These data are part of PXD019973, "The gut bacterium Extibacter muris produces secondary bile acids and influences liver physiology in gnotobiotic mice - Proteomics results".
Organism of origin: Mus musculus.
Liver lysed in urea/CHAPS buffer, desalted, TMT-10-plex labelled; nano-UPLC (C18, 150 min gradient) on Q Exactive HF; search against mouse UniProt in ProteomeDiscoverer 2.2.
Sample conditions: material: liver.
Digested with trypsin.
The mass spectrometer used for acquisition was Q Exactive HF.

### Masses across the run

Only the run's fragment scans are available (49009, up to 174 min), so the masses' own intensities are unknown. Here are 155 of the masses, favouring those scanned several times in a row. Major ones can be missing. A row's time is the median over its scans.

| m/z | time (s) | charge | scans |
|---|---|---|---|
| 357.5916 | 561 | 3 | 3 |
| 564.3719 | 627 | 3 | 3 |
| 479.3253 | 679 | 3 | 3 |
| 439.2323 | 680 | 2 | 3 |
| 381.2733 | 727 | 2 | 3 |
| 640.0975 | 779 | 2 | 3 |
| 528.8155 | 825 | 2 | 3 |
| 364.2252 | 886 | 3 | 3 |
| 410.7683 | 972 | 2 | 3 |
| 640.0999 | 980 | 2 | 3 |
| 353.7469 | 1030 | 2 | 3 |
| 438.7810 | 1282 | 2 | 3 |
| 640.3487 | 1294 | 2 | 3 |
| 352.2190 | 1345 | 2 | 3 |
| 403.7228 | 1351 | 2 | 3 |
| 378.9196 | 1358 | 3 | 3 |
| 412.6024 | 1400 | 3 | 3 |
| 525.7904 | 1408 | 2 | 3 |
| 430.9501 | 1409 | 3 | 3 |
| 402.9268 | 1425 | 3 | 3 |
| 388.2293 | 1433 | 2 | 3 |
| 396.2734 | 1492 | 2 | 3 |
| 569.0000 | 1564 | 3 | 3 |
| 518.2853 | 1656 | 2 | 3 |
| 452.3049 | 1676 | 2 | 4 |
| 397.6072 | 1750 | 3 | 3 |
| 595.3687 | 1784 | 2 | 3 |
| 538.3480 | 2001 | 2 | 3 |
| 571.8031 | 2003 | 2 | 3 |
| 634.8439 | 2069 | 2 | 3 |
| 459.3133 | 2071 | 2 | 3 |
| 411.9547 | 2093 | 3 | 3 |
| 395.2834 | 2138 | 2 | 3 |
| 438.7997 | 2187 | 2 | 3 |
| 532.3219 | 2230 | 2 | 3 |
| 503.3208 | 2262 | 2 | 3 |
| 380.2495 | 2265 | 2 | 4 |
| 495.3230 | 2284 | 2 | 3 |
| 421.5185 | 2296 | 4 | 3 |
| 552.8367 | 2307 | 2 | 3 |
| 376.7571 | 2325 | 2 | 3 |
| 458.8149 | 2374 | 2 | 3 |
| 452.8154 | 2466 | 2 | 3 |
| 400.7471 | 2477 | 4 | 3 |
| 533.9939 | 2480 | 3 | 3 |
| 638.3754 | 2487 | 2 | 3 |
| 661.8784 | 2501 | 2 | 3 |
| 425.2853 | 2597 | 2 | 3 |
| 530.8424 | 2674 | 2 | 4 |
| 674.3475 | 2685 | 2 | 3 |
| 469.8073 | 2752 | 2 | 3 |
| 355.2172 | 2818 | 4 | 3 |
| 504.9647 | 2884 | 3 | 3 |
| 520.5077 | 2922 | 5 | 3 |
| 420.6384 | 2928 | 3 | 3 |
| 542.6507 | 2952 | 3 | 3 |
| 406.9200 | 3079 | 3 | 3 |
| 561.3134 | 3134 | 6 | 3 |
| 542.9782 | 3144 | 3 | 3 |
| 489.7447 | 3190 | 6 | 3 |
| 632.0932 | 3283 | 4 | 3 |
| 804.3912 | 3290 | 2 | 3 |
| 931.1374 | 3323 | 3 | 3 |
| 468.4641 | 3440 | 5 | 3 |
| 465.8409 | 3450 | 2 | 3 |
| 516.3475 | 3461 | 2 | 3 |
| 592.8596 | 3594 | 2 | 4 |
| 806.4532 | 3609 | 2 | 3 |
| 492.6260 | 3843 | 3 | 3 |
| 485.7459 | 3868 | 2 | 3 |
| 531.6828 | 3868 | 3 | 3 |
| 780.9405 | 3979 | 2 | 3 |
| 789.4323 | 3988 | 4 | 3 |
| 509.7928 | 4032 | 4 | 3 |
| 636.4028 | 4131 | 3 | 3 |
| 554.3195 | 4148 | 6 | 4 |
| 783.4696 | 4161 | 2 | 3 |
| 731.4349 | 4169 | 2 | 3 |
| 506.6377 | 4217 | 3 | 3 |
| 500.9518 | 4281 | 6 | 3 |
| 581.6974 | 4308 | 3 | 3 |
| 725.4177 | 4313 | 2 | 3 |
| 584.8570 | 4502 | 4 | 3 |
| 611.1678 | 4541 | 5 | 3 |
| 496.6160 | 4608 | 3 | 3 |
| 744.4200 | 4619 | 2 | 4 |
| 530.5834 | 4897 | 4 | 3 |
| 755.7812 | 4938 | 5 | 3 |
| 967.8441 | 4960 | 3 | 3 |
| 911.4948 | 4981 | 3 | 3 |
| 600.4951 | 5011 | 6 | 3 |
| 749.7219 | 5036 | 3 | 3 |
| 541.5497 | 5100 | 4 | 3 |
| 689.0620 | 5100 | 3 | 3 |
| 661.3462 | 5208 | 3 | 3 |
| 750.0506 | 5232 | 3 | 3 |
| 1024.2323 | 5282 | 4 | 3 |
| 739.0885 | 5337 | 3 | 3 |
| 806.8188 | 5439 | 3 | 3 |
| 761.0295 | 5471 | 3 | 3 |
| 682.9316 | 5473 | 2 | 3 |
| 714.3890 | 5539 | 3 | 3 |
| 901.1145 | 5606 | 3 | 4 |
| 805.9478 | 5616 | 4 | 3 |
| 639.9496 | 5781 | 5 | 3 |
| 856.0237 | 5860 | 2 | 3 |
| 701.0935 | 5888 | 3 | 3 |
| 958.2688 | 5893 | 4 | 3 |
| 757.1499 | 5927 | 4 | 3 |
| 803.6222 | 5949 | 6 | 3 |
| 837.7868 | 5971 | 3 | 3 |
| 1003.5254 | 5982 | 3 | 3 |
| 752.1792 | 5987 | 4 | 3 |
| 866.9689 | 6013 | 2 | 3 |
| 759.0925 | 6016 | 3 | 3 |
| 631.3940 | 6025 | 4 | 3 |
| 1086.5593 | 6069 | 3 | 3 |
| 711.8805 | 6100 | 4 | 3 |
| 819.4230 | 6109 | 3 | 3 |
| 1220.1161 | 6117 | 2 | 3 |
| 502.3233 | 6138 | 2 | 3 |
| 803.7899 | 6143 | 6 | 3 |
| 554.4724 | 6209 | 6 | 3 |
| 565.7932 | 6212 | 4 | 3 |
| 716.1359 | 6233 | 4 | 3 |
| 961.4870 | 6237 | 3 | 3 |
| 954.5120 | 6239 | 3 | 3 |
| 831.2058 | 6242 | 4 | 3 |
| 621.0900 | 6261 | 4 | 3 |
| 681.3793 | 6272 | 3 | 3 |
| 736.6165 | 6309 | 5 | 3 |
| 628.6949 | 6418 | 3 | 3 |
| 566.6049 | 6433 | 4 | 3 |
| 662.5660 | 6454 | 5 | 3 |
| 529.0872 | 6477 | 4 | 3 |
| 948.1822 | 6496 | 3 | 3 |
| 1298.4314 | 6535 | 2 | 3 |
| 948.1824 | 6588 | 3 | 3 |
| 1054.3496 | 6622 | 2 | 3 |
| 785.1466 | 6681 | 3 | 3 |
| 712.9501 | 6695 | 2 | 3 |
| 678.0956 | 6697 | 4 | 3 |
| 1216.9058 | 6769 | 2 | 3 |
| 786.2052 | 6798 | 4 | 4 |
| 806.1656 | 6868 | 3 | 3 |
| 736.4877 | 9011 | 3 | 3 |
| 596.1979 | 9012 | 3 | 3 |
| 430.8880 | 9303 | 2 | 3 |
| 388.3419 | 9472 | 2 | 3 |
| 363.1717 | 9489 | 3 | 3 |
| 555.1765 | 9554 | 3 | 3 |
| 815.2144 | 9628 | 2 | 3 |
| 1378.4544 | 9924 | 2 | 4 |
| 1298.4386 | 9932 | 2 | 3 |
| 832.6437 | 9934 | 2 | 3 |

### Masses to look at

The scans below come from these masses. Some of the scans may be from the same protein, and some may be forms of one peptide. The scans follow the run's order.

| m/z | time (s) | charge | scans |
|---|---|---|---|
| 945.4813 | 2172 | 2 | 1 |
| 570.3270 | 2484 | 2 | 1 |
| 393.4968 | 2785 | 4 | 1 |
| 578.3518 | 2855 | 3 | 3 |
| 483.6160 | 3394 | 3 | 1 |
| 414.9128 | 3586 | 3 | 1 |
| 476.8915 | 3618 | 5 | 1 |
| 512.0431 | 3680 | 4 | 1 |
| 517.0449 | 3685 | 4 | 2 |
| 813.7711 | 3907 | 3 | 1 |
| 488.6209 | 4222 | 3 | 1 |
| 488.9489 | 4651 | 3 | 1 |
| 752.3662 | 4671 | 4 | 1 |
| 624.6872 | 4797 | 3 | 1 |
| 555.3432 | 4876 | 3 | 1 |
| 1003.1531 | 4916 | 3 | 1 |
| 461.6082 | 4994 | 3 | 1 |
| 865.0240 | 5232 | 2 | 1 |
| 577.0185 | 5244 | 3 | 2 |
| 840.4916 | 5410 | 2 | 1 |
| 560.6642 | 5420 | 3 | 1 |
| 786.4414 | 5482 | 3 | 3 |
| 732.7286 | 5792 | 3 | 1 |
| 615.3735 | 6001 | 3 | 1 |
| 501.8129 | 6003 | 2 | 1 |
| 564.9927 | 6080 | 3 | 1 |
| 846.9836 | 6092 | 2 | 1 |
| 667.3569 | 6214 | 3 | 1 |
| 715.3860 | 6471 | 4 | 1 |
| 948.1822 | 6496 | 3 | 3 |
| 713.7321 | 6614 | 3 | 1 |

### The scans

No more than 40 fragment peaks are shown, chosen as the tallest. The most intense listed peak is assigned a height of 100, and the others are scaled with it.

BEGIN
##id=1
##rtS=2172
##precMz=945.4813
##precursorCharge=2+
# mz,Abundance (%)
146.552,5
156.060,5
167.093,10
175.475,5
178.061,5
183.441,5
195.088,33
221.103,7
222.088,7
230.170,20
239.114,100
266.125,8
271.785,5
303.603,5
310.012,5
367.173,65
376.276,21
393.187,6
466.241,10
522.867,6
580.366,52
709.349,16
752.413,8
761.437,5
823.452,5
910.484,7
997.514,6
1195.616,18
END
Top candidate: THQVSAAPTSSAGDGFK[+229.1629]
Reliability: 99%
Marked peaks: b2-H2O = 221.103, whole tag = 230.170, b2 = 239.114, internal HQ = 266.125, b3 = 367.173, y1 = 376.276, b4 = 466.241, y3 = 580.366, y5 = 752.413, y6 = 823.452, y7 = 910.484, y8 = 997.514, y10 = 1195.616

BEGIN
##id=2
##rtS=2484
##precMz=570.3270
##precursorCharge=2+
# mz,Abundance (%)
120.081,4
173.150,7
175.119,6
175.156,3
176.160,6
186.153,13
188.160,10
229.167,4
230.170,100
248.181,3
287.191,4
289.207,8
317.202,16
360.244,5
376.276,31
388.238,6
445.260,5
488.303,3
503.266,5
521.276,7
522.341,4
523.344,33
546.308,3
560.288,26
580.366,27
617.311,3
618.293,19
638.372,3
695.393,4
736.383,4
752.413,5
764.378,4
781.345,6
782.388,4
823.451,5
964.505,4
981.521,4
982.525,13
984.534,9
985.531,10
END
Relative to scan 1, the neutral mass is about 750.31 Da lighter. Recurring here: scan 1's y1, y3, y5 and y6.
Top candidate: [+229.1629]-SAGDGFK[+229.1629]
Reliability: 99%
Marked peaks: imm(F) = 120.081, whole tag = 230.170, a1 = 289.207, b1 = 317.202, a2 = 360.244, y1 = 376.276, b2 = 388.238, b3 = 445.260, y2 = 523.344, b4 = 560.288, y3 = 580.366, b5 = 617.311, y4 = 695.393, a6 = 736.383, y5 = 752.413, b6 = 764.378, y6 = 823.451

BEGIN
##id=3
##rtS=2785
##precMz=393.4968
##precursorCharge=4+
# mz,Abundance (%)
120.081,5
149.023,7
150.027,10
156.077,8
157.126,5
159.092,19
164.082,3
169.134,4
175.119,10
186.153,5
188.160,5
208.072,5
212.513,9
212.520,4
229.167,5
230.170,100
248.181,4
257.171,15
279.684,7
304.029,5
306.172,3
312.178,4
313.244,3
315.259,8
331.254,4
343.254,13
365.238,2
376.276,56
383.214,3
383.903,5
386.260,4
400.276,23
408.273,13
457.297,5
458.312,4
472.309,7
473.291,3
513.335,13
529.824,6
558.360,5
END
Top candidate: [+229.1629]-IGWK[+229.1629]N[+0.9840]HK[+229.1629]
Reliability: 99%
Marked peaks: imm(W) = 159.092, whole tag = 230.170, y2++ = 257.171, y3-NH3++ = 306.172, a1 = 315.259, b1 = 343.254, y1 = 376.276, b2 = 400.276, b4++ = 472.309, y2 = 513.335, b5++ = 529.824, a3 = 558.360

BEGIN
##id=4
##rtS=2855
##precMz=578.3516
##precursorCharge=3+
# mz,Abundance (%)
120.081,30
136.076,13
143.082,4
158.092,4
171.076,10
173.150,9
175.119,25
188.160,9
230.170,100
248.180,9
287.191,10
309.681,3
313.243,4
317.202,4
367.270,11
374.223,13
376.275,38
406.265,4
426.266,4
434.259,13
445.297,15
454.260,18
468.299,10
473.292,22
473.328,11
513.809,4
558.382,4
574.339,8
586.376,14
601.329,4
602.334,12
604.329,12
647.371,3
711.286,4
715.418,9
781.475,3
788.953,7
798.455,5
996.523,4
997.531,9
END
Top candidate: [+229.1629]-GSVLPN[+0.9840]SDK[+229.1629]K[+229.1629]
Reliability: 98%
Marked peaks: whole tag = 230.170, b1 = 287.191, y2++ = 367.270, b2 = 374.223, y1 = 376.275, a3 = 445.297, y4++ = 468.299, b3 = 473.292, a4 = 558.382, y6++ = 574.339, b4 = 586.376, y9-NH3++ = 715.418, b6 = 798.455

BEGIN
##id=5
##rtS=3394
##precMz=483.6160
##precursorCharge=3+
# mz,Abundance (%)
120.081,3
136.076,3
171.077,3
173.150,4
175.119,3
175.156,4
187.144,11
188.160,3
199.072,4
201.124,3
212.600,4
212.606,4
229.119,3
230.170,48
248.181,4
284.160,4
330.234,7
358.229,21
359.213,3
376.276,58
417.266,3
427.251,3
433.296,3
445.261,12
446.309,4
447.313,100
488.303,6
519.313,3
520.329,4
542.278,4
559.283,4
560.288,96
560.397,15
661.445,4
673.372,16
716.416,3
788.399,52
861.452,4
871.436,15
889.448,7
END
Top candidate: [+229.1629]-QSDLDTLAK[+229.1629]
Reliability: 99%
Marked peaks: internal DL-CO = 201.124, internal DL = 229.119, whole tag = 230.170, a1 = 330.234, b1 = 358.229, y1 = 376.276, a2 = 417.266, b2-H2O = 427.251, b2 = 445.261, y2 = 447.313, b3-H2O = 542.278, b3 = 560.288, y3 = 560.397, y4 = 661.445, b4 = 673.372, b5 = 788.399, a6 = 861.452, b6-H2O = 871.436, b6 = 889.448

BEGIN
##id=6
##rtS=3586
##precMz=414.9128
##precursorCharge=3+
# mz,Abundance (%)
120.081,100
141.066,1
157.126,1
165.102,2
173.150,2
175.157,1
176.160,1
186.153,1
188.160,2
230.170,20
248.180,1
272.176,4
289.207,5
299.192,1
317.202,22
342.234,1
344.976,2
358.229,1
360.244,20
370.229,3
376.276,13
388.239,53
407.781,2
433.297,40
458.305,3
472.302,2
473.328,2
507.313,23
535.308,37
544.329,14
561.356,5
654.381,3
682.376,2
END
Top candidate: [+229.1629]-SAFFQGK[+229.1629]
Reliability: 99%
Marked peaks: imm(F) = 120.081, whole tag = 230.170, a1 = 289.207, b1 = 317.202, a2 = 360.244, b2-H2O = 370.229, y1 = 376.276, b2 = 388.239, y2 = 433.297, a3 = 507.313, b3 = 535.308, y3-NH3 = 544.329, y3 = 561.356, a4 = 654.381, b4 = 682.376

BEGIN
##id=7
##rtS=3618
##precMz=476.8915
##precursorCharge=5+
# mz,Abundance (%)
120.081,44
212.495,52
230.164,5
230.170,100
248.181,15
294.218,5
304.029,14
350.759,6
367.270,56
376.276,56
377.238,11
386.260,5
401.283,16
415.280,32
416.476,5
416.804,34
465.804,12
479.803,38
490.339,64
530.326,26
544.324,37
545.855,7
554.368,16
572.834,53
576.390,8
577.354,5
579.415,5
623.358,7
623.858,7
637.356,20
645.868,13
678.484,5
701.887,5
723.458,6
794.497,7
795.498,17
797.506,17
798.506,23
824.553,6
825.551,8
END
Top candidate: [+229.1629]-K[+229.1629]LEEEGEQFVK[+229.1629]K[+229.1629]
Reliability: 99%
Marked peaks: imm(F) = 120.081, whole tag = 230.170, b1++ = 294.218, b2++ = 350.759, y2++ = 367.270, y1 = 376.276, b3++ = 415.280, y3++ = 416.804, b4++ = 479.803, y4++ = 490.339, b5++ = 544.324, y5-NH3++ = 545.855, y5++ = 554.368, b6++ = 572.834, b7++ = 637.356

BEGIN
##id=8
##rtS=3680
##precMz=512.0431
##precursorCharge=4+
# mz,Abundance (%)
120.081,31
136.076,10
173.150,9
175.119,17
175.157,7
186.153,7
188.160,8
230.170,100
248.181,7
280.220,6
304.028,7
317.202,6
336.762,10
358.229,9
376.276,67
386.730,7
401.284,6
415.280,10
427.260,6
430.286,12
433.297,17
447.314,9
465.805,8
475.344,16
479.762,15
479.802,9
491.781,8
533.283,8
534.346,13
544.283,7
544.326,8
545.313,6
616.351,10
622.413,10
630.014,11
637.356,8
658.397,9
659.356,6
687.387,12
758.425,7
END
Top candidate: none found

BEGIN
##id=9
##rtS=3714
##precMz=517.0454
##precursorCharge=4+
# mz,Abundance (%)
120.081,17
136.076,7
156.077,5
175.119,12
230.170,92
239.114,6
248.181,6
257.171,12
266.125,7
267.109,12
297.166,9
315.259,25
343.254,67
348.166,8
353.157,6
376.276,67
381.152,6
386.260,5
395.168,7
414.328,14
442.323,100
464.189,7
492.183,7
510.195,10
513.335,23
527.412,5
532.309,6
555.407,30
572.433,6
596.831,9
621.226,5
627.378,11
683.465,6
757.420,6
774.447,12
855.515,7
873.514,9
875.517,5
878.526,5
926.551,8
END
Top candidate: [+229.1629]-LVLQN[+0.9840]GAHEVFNHK[+229.1629]
Reliability: 95%
Marked peaks: imm(F) = 120.081, whole tag = 230.170, internal HE-CO = 239.114, y2++ = 257.171, internal GAH = 266.125, internal HE = 267.109, a1 = 315.259, b1 = 343.254, y1 = 376.276, internal N[+0.9840]GAH = 381.152, internal GAHE = 395.168, a2 = 414.328, b2 = 442.323, y2 = 513.335, a3 = 527.412, b8++ = 532.309, b3 = 555.407, b9++ = 596.831, y3 = 627.378, b4 = 683.465, y4-NH3 = 757.420, y4 = 774.447, b6 = 855.515, y5 = 873.514, b7 = 926.551

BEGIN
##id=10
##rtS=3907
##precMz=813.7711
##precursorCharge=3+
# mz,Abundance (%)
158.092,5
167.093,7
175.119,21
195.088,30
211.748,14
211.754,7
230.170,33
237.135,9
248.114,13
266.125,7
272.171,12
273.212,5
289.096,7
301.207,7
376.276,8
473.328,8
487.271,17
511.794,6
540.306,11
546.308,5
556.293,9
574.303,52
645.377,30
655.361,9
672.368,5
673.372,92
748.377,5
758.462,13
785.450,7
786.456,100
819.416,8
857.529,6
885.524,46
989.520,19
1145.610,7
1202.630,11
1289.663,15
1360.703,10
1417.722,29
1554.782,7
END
Top candidate: [+229.1629]-AGESVLVHGASGGVGLATC[+57.0215]QIAR
Reliability: 99%
Marked peaks: y1-NH3 = 158.092, internal HG-CO = 167.093, y1 = 175.119, internal HG = 195.088, whole tag = 230.170, internal VH = 237.135, internal HGA = 266.125, a1 = 273.212, internal C[+57.0215]Q = 289.096, b1 = 301.207, b3 = 487.271, b8++ = 511.794, b9++ = 540.306, a4 = 546.308, b4-H2O = 556.293, b4 = 574.303, a5 = 645.377, b5-H2O = 655.361, b5 = 673.372, y6 = 748.377, a6 = 758.462, b6 = 786.456, y7 = 819.416, a7 = 857.529, b7 = 885.524, y9 = 989.520, y11 = 1145.610, y12 = 1202.630, y13 = 1289.663, y14 = 1360.703, y15 = 1417.722, y16 = 1554.782

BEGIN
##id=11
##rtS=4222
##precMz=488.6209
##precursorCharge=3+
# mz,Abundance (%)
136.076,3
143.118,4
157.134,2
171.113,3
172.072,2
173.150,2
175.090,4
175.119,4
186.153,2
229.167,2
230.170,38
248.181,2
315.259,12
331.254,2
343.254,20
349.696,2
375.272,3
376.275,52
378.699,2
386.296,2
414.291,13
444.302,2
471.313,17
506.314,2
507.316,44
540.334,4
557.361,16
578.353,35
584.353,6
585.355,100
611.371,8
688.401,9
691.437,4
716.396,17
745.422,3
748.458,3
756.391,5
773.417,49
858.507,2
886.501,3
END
Top candidate: [+229.1629]-IAGNMGLAMK[+229.1629]
Reliability: 99%
Marked peaks: internal GL-CO = 143.118, internal GL = 171.113, internal GN = 172.072, whole tag = 230.170, a1 = 315.259, b1 = 343.254, y1 = 376.275, a2 = 386.296, b2 = 414.291, b3 = 471.313, y2 = 507.316, a4 = 557.361, y3 = 578.353, b4 = 585.355, a5 = 688.401, y4 = 691.437, b5 = 716.396, a6 = 745.422, y5 = 748.458, b6-NH3 = 756.391, b6 = 773.417, a7 = 858.507, b7 = 886.501

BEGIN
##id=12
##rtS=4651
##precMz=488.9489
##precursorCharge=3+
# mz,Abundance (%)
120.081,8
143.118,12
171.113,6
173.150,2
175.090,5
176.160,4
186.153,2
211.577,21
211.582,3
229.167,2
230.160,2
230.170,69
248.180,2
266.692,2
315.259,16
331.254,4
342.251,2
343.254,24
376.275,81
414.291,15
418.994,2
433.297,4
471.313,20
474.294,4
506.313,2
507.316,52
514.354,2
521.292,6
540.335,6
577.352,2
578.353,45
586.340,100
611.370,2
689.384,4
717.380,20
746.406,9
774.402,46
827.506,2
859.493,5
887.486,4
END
Against scan 11, this peptide measures about 0.98 Da heavier. The peaks in common include that scan's b1, b2, b3, y1, y2 and y3. Shifted by that mass: scan 11's b4 to 586.340, b5 to 717.380, b6 to 774.402, b7 to 887.486.
Top candidate: [+229.1629]-IAGN[+0.9840]MGLAMK[+229.1629]
Reliability: 99%
Marked peaks: internal GL-CO = 143.118, internal GL = 171.113, whole tag = 230.170, a1 = 315.259, b1 = 343.254, y1 = 376.275, b2 = 414.291, b3 = 471.313, y2 = 507.316, y3 = 578.353, b4 = 586.340, a5 = 689.384, b5 = 717.380, a6 = 746.406, b6 = 774.402, a7 = 859.493, b7 = 887.486

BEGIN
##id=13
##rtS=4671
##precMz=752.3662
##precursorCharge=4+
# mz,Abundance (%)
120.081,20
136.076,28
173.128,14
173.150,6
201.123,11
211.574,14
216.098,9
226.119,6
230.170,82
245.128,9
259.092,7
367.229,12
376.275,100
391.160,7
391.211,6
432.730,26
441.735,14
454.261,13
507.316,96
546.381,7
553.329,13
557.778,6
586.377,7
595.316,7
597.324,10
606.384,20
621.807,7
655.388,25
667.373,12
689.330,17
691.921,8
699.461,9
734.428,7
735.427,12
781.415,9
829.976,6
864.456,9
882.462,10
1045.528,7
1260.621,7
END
Top candidate: [+229.1629]-HSVNNTYSQFQDEYSLEEVMK[+229.1629]
Reliability: 99%
Marked peaks: imm(F) = 120.081, imm(Y) = 136.076, internal SL-CO = 173.128, internal SL = 201.123, internal NT = 216.098, whole tag = 230.170, internal EE = 259.092, b1 = 367.229, y1 = 376.275, internal FQD = 391.160, b5++ = 391.211, b6-H2O++ = 432.730, b6++ = 441.735, b2 = 454.261, y2 = 507.316, b3 = 553.329, b8-H2O++ = 557.778, y3 = 606.384, b9-H2O++ = 621.807, b4 = 667.373, y4 = 735.427, b5 = 781.415, b6 = 882.462, b7 = 1045.528, b9 = 1260.621

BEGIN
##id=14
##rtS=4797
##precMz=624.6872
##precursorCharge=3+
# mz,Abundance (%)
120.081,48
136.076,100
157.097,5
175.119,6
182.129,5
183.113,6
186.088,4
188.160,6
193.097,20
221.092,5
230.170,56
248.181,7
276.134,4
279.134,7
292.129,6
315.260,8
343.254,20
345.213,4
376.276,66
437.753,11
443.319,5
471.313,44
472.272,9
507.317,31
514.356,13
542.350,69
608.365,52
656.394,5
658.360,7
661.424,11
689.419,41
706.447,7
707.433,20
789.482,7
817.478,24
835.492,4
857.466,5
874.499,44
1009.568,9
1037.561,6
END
Top candidate: [+229.1629]-LQAFQGYQVTMK[+229.1629]
Reliability: 99%
Marked peaks: imm(F) = 120.081, imm(Y) = 136.076, internal QG = 186.088, internal GY-CO = 193.097, internal GY = 221.092, whole tag = 230.170, internal FQ = 276.134, internal YQ = 292.129, a1 = 315.260, b1 = 343.254, y4-H2O++ = 345.213, y1 = 376.276, a2 = 443.319, b2 = 471.313, y2 = 507.317, a3 = 514.356, b3 = 542.350, y3 = 608.365, a4 = 661.424, b4 = 689.419, y4 = 707.433, a5 = 789.482, b5 = 817.478, y5 = 835.492, b6-NH3 = 857.466, b6 = 874.499, a7 = 1009.568, b7 = 1037.561

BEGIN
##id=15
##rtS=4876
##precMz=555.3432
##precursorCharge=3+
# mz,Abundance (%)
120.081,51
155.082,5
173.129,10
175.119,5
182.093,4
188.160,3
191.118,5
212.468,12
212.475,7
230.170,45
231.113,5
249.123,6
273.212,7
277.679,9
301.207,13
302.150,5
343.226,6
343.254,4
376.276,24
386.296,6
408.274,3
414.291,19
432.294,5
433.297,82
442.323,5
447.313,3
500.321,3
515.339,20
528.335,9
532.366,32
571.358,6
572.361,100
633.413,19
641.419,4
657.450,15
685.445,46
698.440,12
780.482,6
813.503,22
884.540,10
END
Top candidate: [+229.1629]-AITGIQAFTVGK[+229.1629]
Reliability: 99%
Marked peaks: imm(F) = 120.081, whole tag = 230.170, internal FT-H2O = 231.113, internal FT = 249.123, a1 = 273.212, b1 = 301.207, y1 = 376.276, a2 = 386.296, b2 = 414.291, y2 = 433.297, b3 = 515.339, y3 = 532.366, b4 = 572.361, y4 = 633.413, a5 = 657.450, b5 = 685.445, y5 = 780.482, b6 = 813.503, b7 = 884.540

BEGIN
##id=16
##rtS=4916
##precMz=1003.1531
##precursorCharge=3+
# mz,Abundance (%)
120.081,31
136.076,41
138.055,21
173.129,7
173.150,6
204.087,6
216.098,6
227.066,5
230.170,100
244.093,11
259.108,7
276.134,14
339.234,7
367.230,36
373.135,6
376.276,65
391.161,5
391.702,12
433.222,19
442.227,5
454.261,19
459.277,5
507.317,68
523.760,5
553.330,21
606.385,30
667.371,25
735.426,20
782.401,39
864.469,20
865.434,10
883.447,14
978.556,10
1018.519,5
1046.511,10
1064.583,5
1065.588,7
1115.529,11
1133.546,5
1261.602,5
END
Compared with scan 13, the neutral mass is about 1.00 Da heavier. Shared peaks include that scan's b1, b2, b3, b4, y1, y2, y3 and y4. Shifted by that mass, divided by the ion's charge: that scan's b5 to 782.401, b5++ to 391.702, b6 to 883.447, b6++ to 442.227, b7 to 1046.511.
Top candidate: [+229.1629]-HSVNN[+0.9840]TYSQFQDEYSLEEVMK[+229.1629]
Reliability: 98%
Marked peaks: imm(F) = 120.081, imm(Y) = 136.076, internal SQ = 216.098, whole tag = 230.170, internal QD = 244.093, internal QF = 276.134, a1 = 339.234, b1 = 367.230, internal QDE = 373.135, y1 = 376.276, internal FQD = 391.161, b5++ = 391.702, b6-H2O++ = 433.222, b6++ = 442.227, b2 = 454.261, y2 = 507.317, b7++ = 523.760, b3 = 553.330, y3 = 606.385, b4 = 667.371, y4 = 735.426, b5 = 782.401, y5 = 864.469, b6-H2O = 865.434, b6 = 883.447, a7 = 1018.519, b7 = 1046.511, y7 = 1064.583, b8-H2O = 1115.529, b8 = 1133.546, b9 = 1261.602

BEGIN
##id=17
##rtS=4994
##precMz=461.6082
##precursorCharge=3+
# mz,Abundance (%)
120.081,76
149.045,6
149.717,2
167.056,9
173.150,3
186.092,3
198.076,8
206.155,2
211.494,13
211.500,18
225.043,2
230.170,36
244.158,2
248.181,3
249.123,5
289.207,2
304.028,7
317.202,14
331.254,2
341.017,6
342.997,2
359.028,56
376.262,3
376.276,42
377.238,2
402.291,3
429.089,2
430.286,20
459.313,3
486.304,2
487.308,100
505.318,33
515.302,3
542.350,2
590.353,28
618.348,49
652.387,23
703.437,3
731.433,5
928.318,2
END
Top candidate: [+229.1629]-SLGMIFEK[+229.1629]
Reliability: 99%
Marked peaks: imm(F) = 120.081, whole tag = 230.170, y2-H2O++ = 244.158, a1 = 289.207, b1 = 317.202, y1 = 376.276, a2 = 402.291, b2 = 430.286, a3 = 459.313, b3 = 487.308, y2 = 505.318, a4 = 590.353, b4 = 618.348, y3 = 652.387, a5 = 703.437, b5 = 731.433

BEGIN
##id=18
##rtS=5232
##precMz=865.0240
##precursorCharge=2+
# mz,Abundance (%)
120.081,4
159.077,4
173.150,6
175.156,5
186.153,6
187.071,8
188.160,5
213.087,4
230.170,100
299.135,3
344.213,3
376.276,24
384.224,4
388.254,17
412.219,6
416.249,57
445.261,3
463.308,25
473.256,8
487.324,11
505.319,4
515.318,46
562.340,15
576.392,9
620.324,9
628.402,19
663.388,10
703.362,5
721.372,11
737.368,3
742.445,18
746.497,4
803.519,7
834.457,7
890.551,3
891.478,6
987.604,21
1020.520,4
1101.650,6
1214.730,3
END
Top candidate: [+229.1629]-WVINPSGGLISK[+229.1629]
Reliability: 99%
Marked peaks: whole tag = 230.170, internal NPS = 299.135, y1 = 376.276, a1 = 388.254, internal INPS = 412.219, b1 = 416.249, y2 = 463.308, a2 = 487.324, b2 = 515.318, y3 = 576.392, b3 = 628.402, b4 = 742.445, y5 = 746.497, y6 = 803.519, y7 = 890.551, y8 = 987.604, y9 = 1101.650, y10 = 1214.730

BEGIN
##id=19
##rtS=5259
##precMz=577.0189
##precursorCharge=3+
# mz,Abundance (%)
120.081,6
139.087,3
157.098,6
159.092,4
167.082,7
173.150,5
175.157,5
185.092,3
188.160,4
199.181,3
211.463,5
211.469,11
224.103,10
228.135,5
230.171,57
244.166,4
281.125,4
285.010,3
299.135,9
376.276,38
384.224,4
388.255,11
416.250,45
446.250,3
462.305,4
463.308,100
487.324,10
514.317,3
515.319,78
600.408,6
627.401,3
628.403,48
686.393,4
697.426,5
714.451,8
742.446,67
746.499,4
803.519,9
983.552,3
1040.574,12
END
The same neutral mass as scan 18, in a different charge state and at about the same time. Shared peaks include scan 18's b1, b2, b3, b4, y1, y2, y5 and y6.
Top candidate: [+229.1629]-WVINPSGGLISK[+229.1629]
Reliability: 99%
Marked peaks: internal PS-CO = 157.098, imm(W) = 159.092, internal PS-H2O = 167.082, internal PS = 185.092, internal IN = 228.135, whole tag = 230.171, internal NPS-H2O = 281.125, internal NPS = 299.135, y1 = 376.276, a1 = 388.255, b1 = 416.250, y2 = 463.308, a2 = 487.324, b2 = 515.319, a3 = 600.408, b3 = 628.403, a4 = 714.451, b4 = 742.446, y5 = 746.499, y6 = 803.519, b7 = 983.552, b8 = 1040.574

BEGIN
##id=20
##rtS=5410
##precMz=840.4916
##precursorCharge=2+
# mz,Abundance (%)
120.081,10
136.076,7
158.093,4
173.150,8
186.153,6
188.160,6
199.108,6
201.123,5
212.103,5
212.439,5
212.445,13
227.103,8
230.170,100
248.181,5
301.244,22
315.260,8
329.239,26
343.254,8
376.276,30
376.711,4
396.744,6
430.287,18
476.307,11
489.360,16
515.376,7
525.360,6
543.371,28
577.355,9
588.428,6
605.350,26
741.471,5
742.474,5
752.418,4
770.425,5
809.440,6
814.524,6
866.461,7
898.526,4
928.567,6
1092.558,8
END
Top candidate: [+229.1629]-VFEFGGPEVLK[+229.1629]
Reliability: 99%
Marked peaks: imm(F) = 120.081, internal PE-CO = 199.108, internal GGP = 212.103, internal PE = 227.103, whole tag = 230.170, a1 = 301.244, b1 = 329.239, y1 = 376.276, b2 = 476.307, y2 = 489.360, a3 = 577.355, y3 = 588.428, b3 = 605.350, b4 = 752.418, b5 = 809.440, y5 = 814.524, b6 = 866.461, y7 = 928.567, b8 = 1092.558

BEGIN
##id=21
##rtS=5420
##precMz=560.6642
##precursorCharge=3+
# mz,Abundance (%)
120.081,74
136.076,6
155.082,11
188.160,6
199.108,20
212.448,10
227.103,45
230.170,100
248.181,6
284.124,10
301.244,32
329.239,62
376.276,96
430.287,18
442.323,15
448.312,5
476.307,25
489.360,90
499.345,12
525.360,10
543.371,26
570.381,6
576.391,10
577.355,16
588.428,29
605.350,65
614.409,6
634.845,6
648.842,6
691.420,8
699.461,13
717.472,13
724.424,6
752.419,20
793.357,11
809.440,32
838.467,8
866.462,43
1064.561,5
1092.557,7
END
Same neutral mass as scan 20, in a different charge state and at about the same time. Shared peaks include scan 20's b3, b4, b5, b6, b8, y1, y2 and y3.
Top candidate: [+229.1629]-VFEFGGPEVLK[+229.1629]
Reliability: 99%
Marked peaks: imm(F) = 120.081, internal GP = 155.082, internal PE-CO = 199.108, internal PE = 227.103, whole tag = 230.170, internal GPE = 284.124, a1 = 301.244, b1 = 329.239, y1 = 376.276, a2 = 448.312, b2 = 476.307, y2 = 489.360, a3 = 577.355, y3 = 588.428, b3 = 605.350, y4-H2O = 699.461, y4 = 717.472, a4 = 724.424, b4 = 752.419, b5 = 809.440, a6 = 838.467, b6 = 866.462, a8 = 1064.561, b8 = 1092.557

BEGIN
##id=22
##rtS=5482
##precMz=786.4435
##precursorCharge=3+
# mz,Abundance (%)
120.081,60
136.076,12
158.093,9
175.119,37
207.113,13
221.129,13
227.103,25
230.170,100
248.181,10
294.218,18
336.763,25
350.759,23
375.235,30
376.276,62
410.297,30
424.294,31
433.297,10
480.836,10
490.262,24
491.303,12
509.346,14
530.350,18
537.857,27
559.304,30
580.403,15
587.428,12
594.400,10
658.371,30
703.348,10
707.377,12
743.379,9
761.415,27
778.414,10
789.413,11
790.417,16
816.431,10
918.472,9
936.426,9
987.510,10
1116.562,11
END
Top candidate: [+229.1629]-K[+229.1629]LFIGGLSFETTDDSLR
Reliability: 99%
Marked peaks: imm(F) = 120.081, y1-NH3 = 158.093, y1 = 175.119, whole tag = 230.170, b1++ = 294.218, b2++ = 350.759, y3 = 375.235, b3++ = 424.294, b4++ = 480.836, y4 = 490.262, b5++ = 509.346, b6++ = 537.857, b1 = 587.428, b7++ = 594.400, y8 = 936.426
Apparently also in the isolation window: [+229.1629]-AGSNVMQTFTFYASEDK[+229.1629] (3+), giving y1 = 376.276, y2 = 491.303, b4 = 559.304, b5 = 658.371, y4 = 707.377, y5 = 778.414, b6 = 789.413

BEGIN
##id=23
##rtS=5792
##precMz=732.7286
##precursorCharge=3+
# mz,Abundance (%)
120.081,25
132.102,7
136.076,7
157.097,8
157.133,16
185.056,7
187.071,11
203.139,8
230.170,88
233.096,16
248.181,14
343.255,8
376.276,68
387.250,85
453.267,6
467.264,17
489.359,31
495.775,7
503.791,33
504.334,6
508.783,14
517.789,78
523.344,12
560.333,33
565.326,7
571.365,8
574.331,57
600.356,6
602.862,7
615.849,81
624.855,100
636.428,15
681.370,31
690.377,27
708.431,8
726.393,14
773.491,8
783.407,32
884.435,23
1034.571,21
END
Top candidate: [+229.1629]-K[+229.1629]ADC[+57.0215]TITMADSDLLAL
Reliability: 99%
Marked peaks: y1 = 132.102, internal AD = 187.071, y2 = 203.139, whole tag = 230.170, internal TM = 233.096, b3++ = 387.250, b4++ = 467.264, b5-H2O++ = 508.783, b5++ = 517.789, b6-H2O++ = 565.326, b6++ = 574.331, b7-H2O++ = 615.849, b7++ = 624.855, b8-H2O++ = 681.370, b8++ = 690.377, b3 = 773.491, b10++ = 783.407, b12++ = 884.435, b5 = 1034.571

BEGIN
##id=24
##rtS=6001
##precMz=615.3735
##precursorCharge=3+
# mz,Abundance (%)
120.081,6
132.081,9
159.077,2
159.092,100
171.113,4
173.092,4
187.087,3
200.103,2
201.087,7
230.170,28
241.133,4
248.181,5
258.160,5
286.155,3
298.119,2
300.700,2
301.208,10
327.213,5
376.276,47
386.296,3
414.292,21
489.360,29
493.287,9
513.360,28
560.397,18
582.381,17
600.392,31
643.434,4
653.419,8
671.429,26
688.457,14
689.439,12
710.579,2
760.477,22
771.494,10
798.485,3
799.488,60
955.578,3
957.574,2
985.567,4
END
Top candidate: [+229.1629]-ALVSAQWVAEALK[+229.1629]
Reliability: 99%
Marked peaks: internal SA = 159.077, imm(W) = 159.092, internal VA = 171.113, internal AE-CO = 173.092, internal AQ = 200.103, internal AE = 201.087, whole tag = 230.170, internal WV-CO = 258.160, internal WV = 286.155, b1 = 301.208, y1 = 376.276, a2 = 386.296, b2 = 414.292, y2 = 489.360, b3 = 513.360, y3 = 560.397, b4-H2O = 582.381, b4 = 600.392, a5 = 643.434, b5-H2O = 653.419, b5 = 671.429, y4 = 689.439, y5 = 760.477, a6 = 771.494, b6 = 799.488, a7 = 957.574, b7 = 985.567

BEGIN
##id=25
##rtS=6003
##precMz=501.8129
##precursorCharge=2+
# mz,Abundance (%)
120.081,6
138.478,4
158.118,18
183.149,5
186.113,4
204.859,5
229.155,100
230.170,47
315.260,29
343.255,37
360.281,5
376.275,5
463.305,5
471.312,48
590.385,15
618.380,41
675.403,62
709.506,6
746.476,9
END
Top candidate: [+229.1629]-IQFGVPL
Reliability: 95%
Marked peaks: imm(F) = 120.081, y2 = 229.155, whole tag = 230.170, a1 = 315.260, b1 = 343.255, b2 = 471.312, a3 = 590.385, b3 = 618.380, b4 = 675.403

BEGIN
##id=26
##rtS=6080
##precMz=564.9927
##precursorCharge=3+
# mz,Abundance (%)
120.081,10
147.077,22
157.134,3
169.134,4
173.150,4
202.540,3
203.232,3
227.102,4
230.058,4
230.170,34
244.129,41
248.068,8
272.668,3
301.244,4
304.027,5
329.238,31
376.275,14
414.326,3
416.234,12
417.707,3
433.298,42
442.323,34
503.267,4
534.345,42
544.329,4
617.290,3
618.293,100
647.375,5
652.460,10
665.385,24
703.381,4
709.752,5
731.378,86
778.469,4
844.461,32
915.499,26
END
Top candidate: [+229.1629]-ADSDLLALMTGK[+229.1629]
Reliability: 99%
Marked peaks: whole tag = 230.170, y1 = 376.275, b2 = 416.234, y2 = 433.298, b3 = 503.267, y3 = 534.345, b4 = 618.293, y4-H2O = 647.375, y4 = 665.385, a5 = 703.381, b5 = 731.378, y5 = 778.469, b6 = 844.461, b7 = 915.499

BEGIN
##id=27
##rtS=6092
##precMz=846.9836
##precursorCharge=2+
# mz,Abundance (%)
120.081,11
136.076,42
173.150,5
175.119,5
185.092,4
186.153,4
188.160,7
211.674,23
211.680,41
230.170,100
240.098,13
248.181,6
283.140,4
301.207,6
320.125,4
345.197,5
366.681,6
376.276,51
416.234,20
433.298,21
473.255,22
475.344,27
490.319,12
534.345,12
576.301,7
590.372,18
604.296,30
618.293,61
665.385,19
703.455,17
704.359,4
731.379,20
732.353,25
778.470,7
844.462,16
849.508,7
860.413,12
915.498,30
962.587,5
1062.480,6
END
The same neutral mass as scan 26, in a different charge state and at about the same time. Recurring here: scan 26's b5, b6, b7, y1, y2, y3, y4 and y5.
Top candidate: [+229.1629]-ADSDLLALMTGK[+229.1629]
Reliability: 99%
Marked peaks: whole tag = 230.170, b1 = 301.207, y1 = 376.276, b2 = 416.234, y2 = 433.298, y3 = 534.345, b4 = 618.293, y4 = 665.385, b5 = 731.379, y5 = 778.470, b6 = 844.462, y6 = 849.508, b7 = 915.498, y7 = 962.587

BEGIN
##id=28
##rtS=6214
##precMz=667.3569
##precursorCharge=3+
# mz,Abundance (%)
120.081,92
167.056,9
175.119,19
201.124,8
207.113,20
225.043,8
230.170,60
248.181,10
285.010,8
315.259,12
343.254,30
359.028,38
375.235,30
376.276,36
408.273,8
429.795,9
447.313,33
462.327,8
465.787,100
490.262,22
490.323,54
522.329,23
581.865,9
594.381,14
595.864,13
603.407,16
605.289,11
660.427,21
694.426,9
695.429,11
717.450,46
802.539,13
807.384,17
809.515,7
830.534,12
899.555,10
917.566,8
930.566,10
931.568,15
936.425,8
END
Relative to scan 22, this peptide measures about 357.26 Da lighter. Recurring here: scan 22's y1, y3, y4 and y8.
Top candidate: [+229.1629]-LFIGGLSFETTDDSLR
Reliability: 99%
Marked peaks: imm(F) = 120.081, y1 = 175.119, internal LS = 201.124, whole tag = 230.170, a1 = 315.259, b1 = 343.254, y3 = 375.235, a2 = 462.327, y4 = 490.262, b2 = 490.323, b3 = 603.407, y5 = 605.289, b4 = 660.427, b5 = 717.450, a6 = 802.539, y7 = 807.384, b6 = 830.534, b7-H2O = 899.555, b7 = 917.566, y8 = 936.425

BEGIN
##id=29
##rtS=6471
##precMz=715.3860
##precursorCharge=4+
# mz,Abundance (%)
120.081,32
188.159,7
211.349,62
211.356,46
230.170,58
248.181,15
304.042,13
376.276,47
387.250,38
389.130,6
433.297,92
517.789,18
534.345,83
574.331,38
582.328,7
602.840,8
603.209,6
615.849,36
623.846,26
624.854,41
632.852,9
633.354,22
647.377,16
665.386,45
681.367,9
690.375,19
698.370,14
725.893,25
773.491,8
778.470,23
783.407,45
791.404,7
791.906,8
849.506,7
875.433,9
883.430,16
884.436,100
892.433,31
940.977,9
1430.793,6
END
Relative to scan 23, the neutral mass is about 662.35 Da heavier. The peaks in common include scan 23's b3, b3++, b5++, b6++ and b7++.
Top candidate: [+229.1629]-K[+229.1629]ADC[+57.0215]TITM[+15.9949]ADSDLLALMTGK[+229.1629]
Reliability: 98%
Marked peaks: whole tag = 230.170, y1 = 376.276, b3++ = 387.250, internal ADSD = 389.130, y2 = 433.297, b5++ = 517.789, y3 = 534.345, b6++ = 574.331, b7-H2O++ = 615.849, b7++ = 624.854, y4-H2O = 647.377, y4 = 665.386, b8++ = 698.370, b3 = 773.491, y5 = 778.470, b10++ = 791.404, b10++ isotope = 791.906, y6 = 849.506, b12-H2O++ = 883.430, b12++ = 892.433

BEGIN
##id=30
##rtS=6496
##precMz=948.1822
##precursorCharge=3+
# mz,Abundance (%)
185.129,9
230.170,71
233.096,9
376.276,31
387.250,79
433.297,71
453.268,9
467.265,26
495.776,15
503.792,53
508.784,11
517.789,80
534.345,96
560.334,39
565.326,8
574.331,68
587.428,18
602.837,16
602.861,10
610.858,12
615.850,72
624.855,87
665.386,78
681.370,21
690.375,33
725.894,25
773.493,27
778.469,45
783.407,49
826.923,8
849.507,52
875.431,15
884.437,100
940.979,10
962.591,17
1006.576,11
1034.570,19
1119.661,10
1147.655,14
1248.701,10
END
Against scan 29, the neutral mass is about 15.99 Da lighter. Recurring here: scan 29's b6++, b7++, y1, y2, y3, y4, y5 and y6. Shifted by that mass, divided by the ion's charge: that scan's b8++ to 690.375, b10++ to 783.407, b12++ to 884.437.
Top candidate: [+229.1629]-K[+229.1629]ADC[+57.0215]TITMADSDLLALMTGK[+229.1629]
Reliability: 99%
Marked peaks: internal LA = 185.129, whole tag = 230.170, internal TM = 233.096, y1 = 376.276, b3++ = 387.250, y2 = 433.297, b4++ = 467.265, b5-H2O++ = 508.784, b5++ = 517.789, y3 = 534.345, b6-H2O++ = 565.326, b6++ = 574.331, b1 = 587.428, b7-H2O++ = 615.850, b7++ = 624.855, y4 = 665.386, b8-H2O++ = 681.370, b8++ = 690.375, b9++ = 725.894, b3 = 773.493, y5 = 778.469, b10++ = 783.407, b11++ = 826.923, y6 = 849.507, b12-H2O++ = 875.431, b12++ = 884.437, b13++ = 940.979, y7 = 962.591, a5 = 1006.576, b5 = 1034.570, a6 = 1119.661, b6 = 1147.655, b7 = 1248.701

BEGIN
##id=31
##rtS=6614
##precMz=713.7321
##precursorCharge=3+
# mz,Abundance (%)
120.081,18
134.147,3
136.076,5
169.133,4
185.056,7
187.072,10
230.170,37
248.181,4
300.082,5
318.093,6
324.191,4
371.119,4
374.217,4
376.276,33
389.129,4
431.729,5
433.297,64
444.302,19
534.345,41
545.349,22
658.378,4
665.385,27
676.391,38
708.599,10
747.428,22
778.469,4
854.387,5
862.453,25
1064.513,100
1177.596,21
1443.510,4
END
Compared with scan 26, the neutral mass is about 446.22 Da heavier. The peaks in common include scan 26's y1, y2, y3, y4 and y5. Shifted by that mass: scan 26's b2 to 862.453 (b6 here), b4 to 1064.513 (b8 here), b5 to 1177.596 (b9 here).
Top candidate: [+229.1629]-TITMADSDLLALMTGK[+229.1629]
Reliability: 99%
Marked peaks: internal AD = 187.072, whole tag = 230.170, internal DSD-H2O = 300.082, internal DSD = 318.093, y4-H2O++ = 324.191, y1 = 376.276, internal ADSD = 389.129, y2 = 433.297, b2 = 444.302, y3 = 534.345, b3 = 545.349, b4-H2O = 658.378, y4 = 665.385, b4 = 676.391, b5 = 747.428, y5 = 778.469, b6 = 862.453, b8 = 1064.513, b9 = 1177.596

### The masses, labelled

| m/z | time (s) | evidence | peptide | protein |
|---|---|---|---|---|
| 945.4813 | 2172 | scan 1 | THQVSAAPTSSAGDGFK[+229.1629] | Scp2 |
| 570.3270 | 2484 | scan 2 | [+229.1629]-SAGDGFK[+229.1629] | Scp2 |
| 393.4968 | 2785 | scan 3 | [+229.1629]-IGWK[+229.1629]N[+0.9840]HK[+229.1629] | Scp2 |
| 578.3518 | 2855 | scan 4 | [+229.1629]-GSVLPN[+0.9840]SDK[+229.1629]K[+229.1629] | Scp2 |
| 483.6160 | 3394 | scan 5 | [+229.1629]-QSDLDTLAK[+229.1629] | Otc |
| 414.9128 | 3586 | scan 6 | [+229.1629]-SAFFQGK[+229.1629] | Scp2 |
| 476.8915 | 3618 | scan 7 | [+229.1629]-K[+229.1629]LEEEGEQFVK[+229.1629]K[+229.1629] | Scp2 |
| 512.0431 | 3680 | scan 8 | unknown | - |
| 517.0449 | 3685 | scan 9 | [+229.1629]-LVLQN[+0.9840]GAHEVFNHK[+229.1629] | Cryz |
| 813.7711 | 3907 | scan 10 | [+229.1629]-AGESVLVHGASGGVGLATC[+57.0215]QIAR | Cryz |
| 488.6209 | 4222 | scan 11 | [+229.1629]-IAGNMGLAMK[+229.1629] | Scp2 |
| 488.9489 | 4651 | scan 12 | [+229.1629]-IAGN[+0.9840]MGLAMK[+229.1629] | Scp2 |
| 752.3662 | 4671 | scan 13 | [+229.1629]-HSVNNTYSQFQDEYSLEEVMK[+229.1629] | Scp2 |
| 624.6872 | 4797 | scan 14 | [+229.1629]-LQAFQGYQVTMK[+229.1629] | Otc |
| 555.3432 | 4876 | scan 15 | [+229.1629]-AITGIQAFTVGK[+229.1629] | Gcdh |
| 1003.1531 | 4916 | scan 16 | [+229.1629]-HSVNN[+0.9840]TYSQFQDEYSLEEVMK[+229.1629] | Scp2 |
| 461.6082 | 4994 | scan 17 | [+229.1629]-SLGMIFEK[+229.1629] | Otc |
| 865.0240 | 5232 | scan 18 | [+229.1629]-WVINPSGGLISK[+229.1629] | Scp2 |
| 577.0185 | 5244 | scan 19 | [+229.1629]-WVINPSGGLISK[+229.1629] | Scp2 |
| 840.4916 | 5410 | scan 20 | [+229.1629]-VFEFGGPEVLK[+229.1629] | Cryz |
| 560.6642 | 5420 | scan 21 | [+229.1629]-VFEFGGPEVLK[+229.1629] | Cryz |
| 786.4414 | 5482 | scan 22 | [+229.1629]-K[+229.1629]LFIGGLSFETTDDSLR | Hnrnpa3 |
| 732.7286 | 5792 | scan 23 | [+229.1629]-K[+229.1629]ADC[+57.0215]TITMADSDLLAL | Scp2 |
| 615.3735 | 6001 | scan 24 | [+229.1629]-ALVSAQWVAEALK[+229.1629] | Mpst |
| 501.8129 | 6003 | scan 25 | [+229.1629]-IQFGVPL | Gcdh |
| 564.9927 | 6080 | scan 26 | [+229.1629]-ADSDLLALMTGK[+229.1629] | Scp2 |
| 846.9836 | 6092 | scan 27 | [+229.1629]-ADSDLLALMTGK[+229.1629] | Scp2 |
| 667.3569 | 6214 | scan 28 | [+229.1629]-LFIGGLSFETTDDSLR | Hnrnpa3 |
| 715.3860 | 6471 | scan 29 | [+229.1629]-K[+229.1629]ADC[+57.0215]TITM[+15.9949]ADSDLLALMTGK[+229.1629] | Scp2 |
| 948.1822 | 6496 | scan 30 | [+229.1629]-K[+229.1629]ADC[+57.0215]TITMADSDLLALMTGK[+229.1629] | Scp2 |
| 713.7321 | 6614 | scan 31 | [+229.1629]-TITMADSDLLALMTGK[+229.1629] | Scp2 |

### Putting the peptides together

- Scans 1, 2, 3, 4, 6, 7, 11, 12, 13, 16, 18, 19, 23, 26, 27, 29, 30 and 31: 13 peptides of Sterol carrier protein 2 (Scp2, P32020). These scans cover residues 184-211, 342-353, 416-432, 443-454, 483-511, 516-522 and 525-534 of its 547 residues.
- Scans 5, 14 and 17: 3 peptides of Ornithine transcarbamylase, mitochondrial (Otc, P11725). These scans cover residues 81-88, 145-153 and 278-289 of its 354 residues.
- Scans 9, 10, 20 and 21: 3 peptides of Quinone oxidoreductase (Cryz, P47199). These scans cover residues 13-23, 148-170 and 188-201 of its 331 residues.
- Scans 15 and 25: 2 peptides of Glutaryl-CoA dehydrogenase, mitochondrial (Gcdh, Q60759). These scans cover residues 320-326 and 427-438 of its 438 residues.
- Scans 22 and 28: 2 peptides of Heterogeneous nuclear ribonucleoprotein A3 (Hnrnpa3, Q8BG05). These scans cover residues 36-52 of its 379 residues.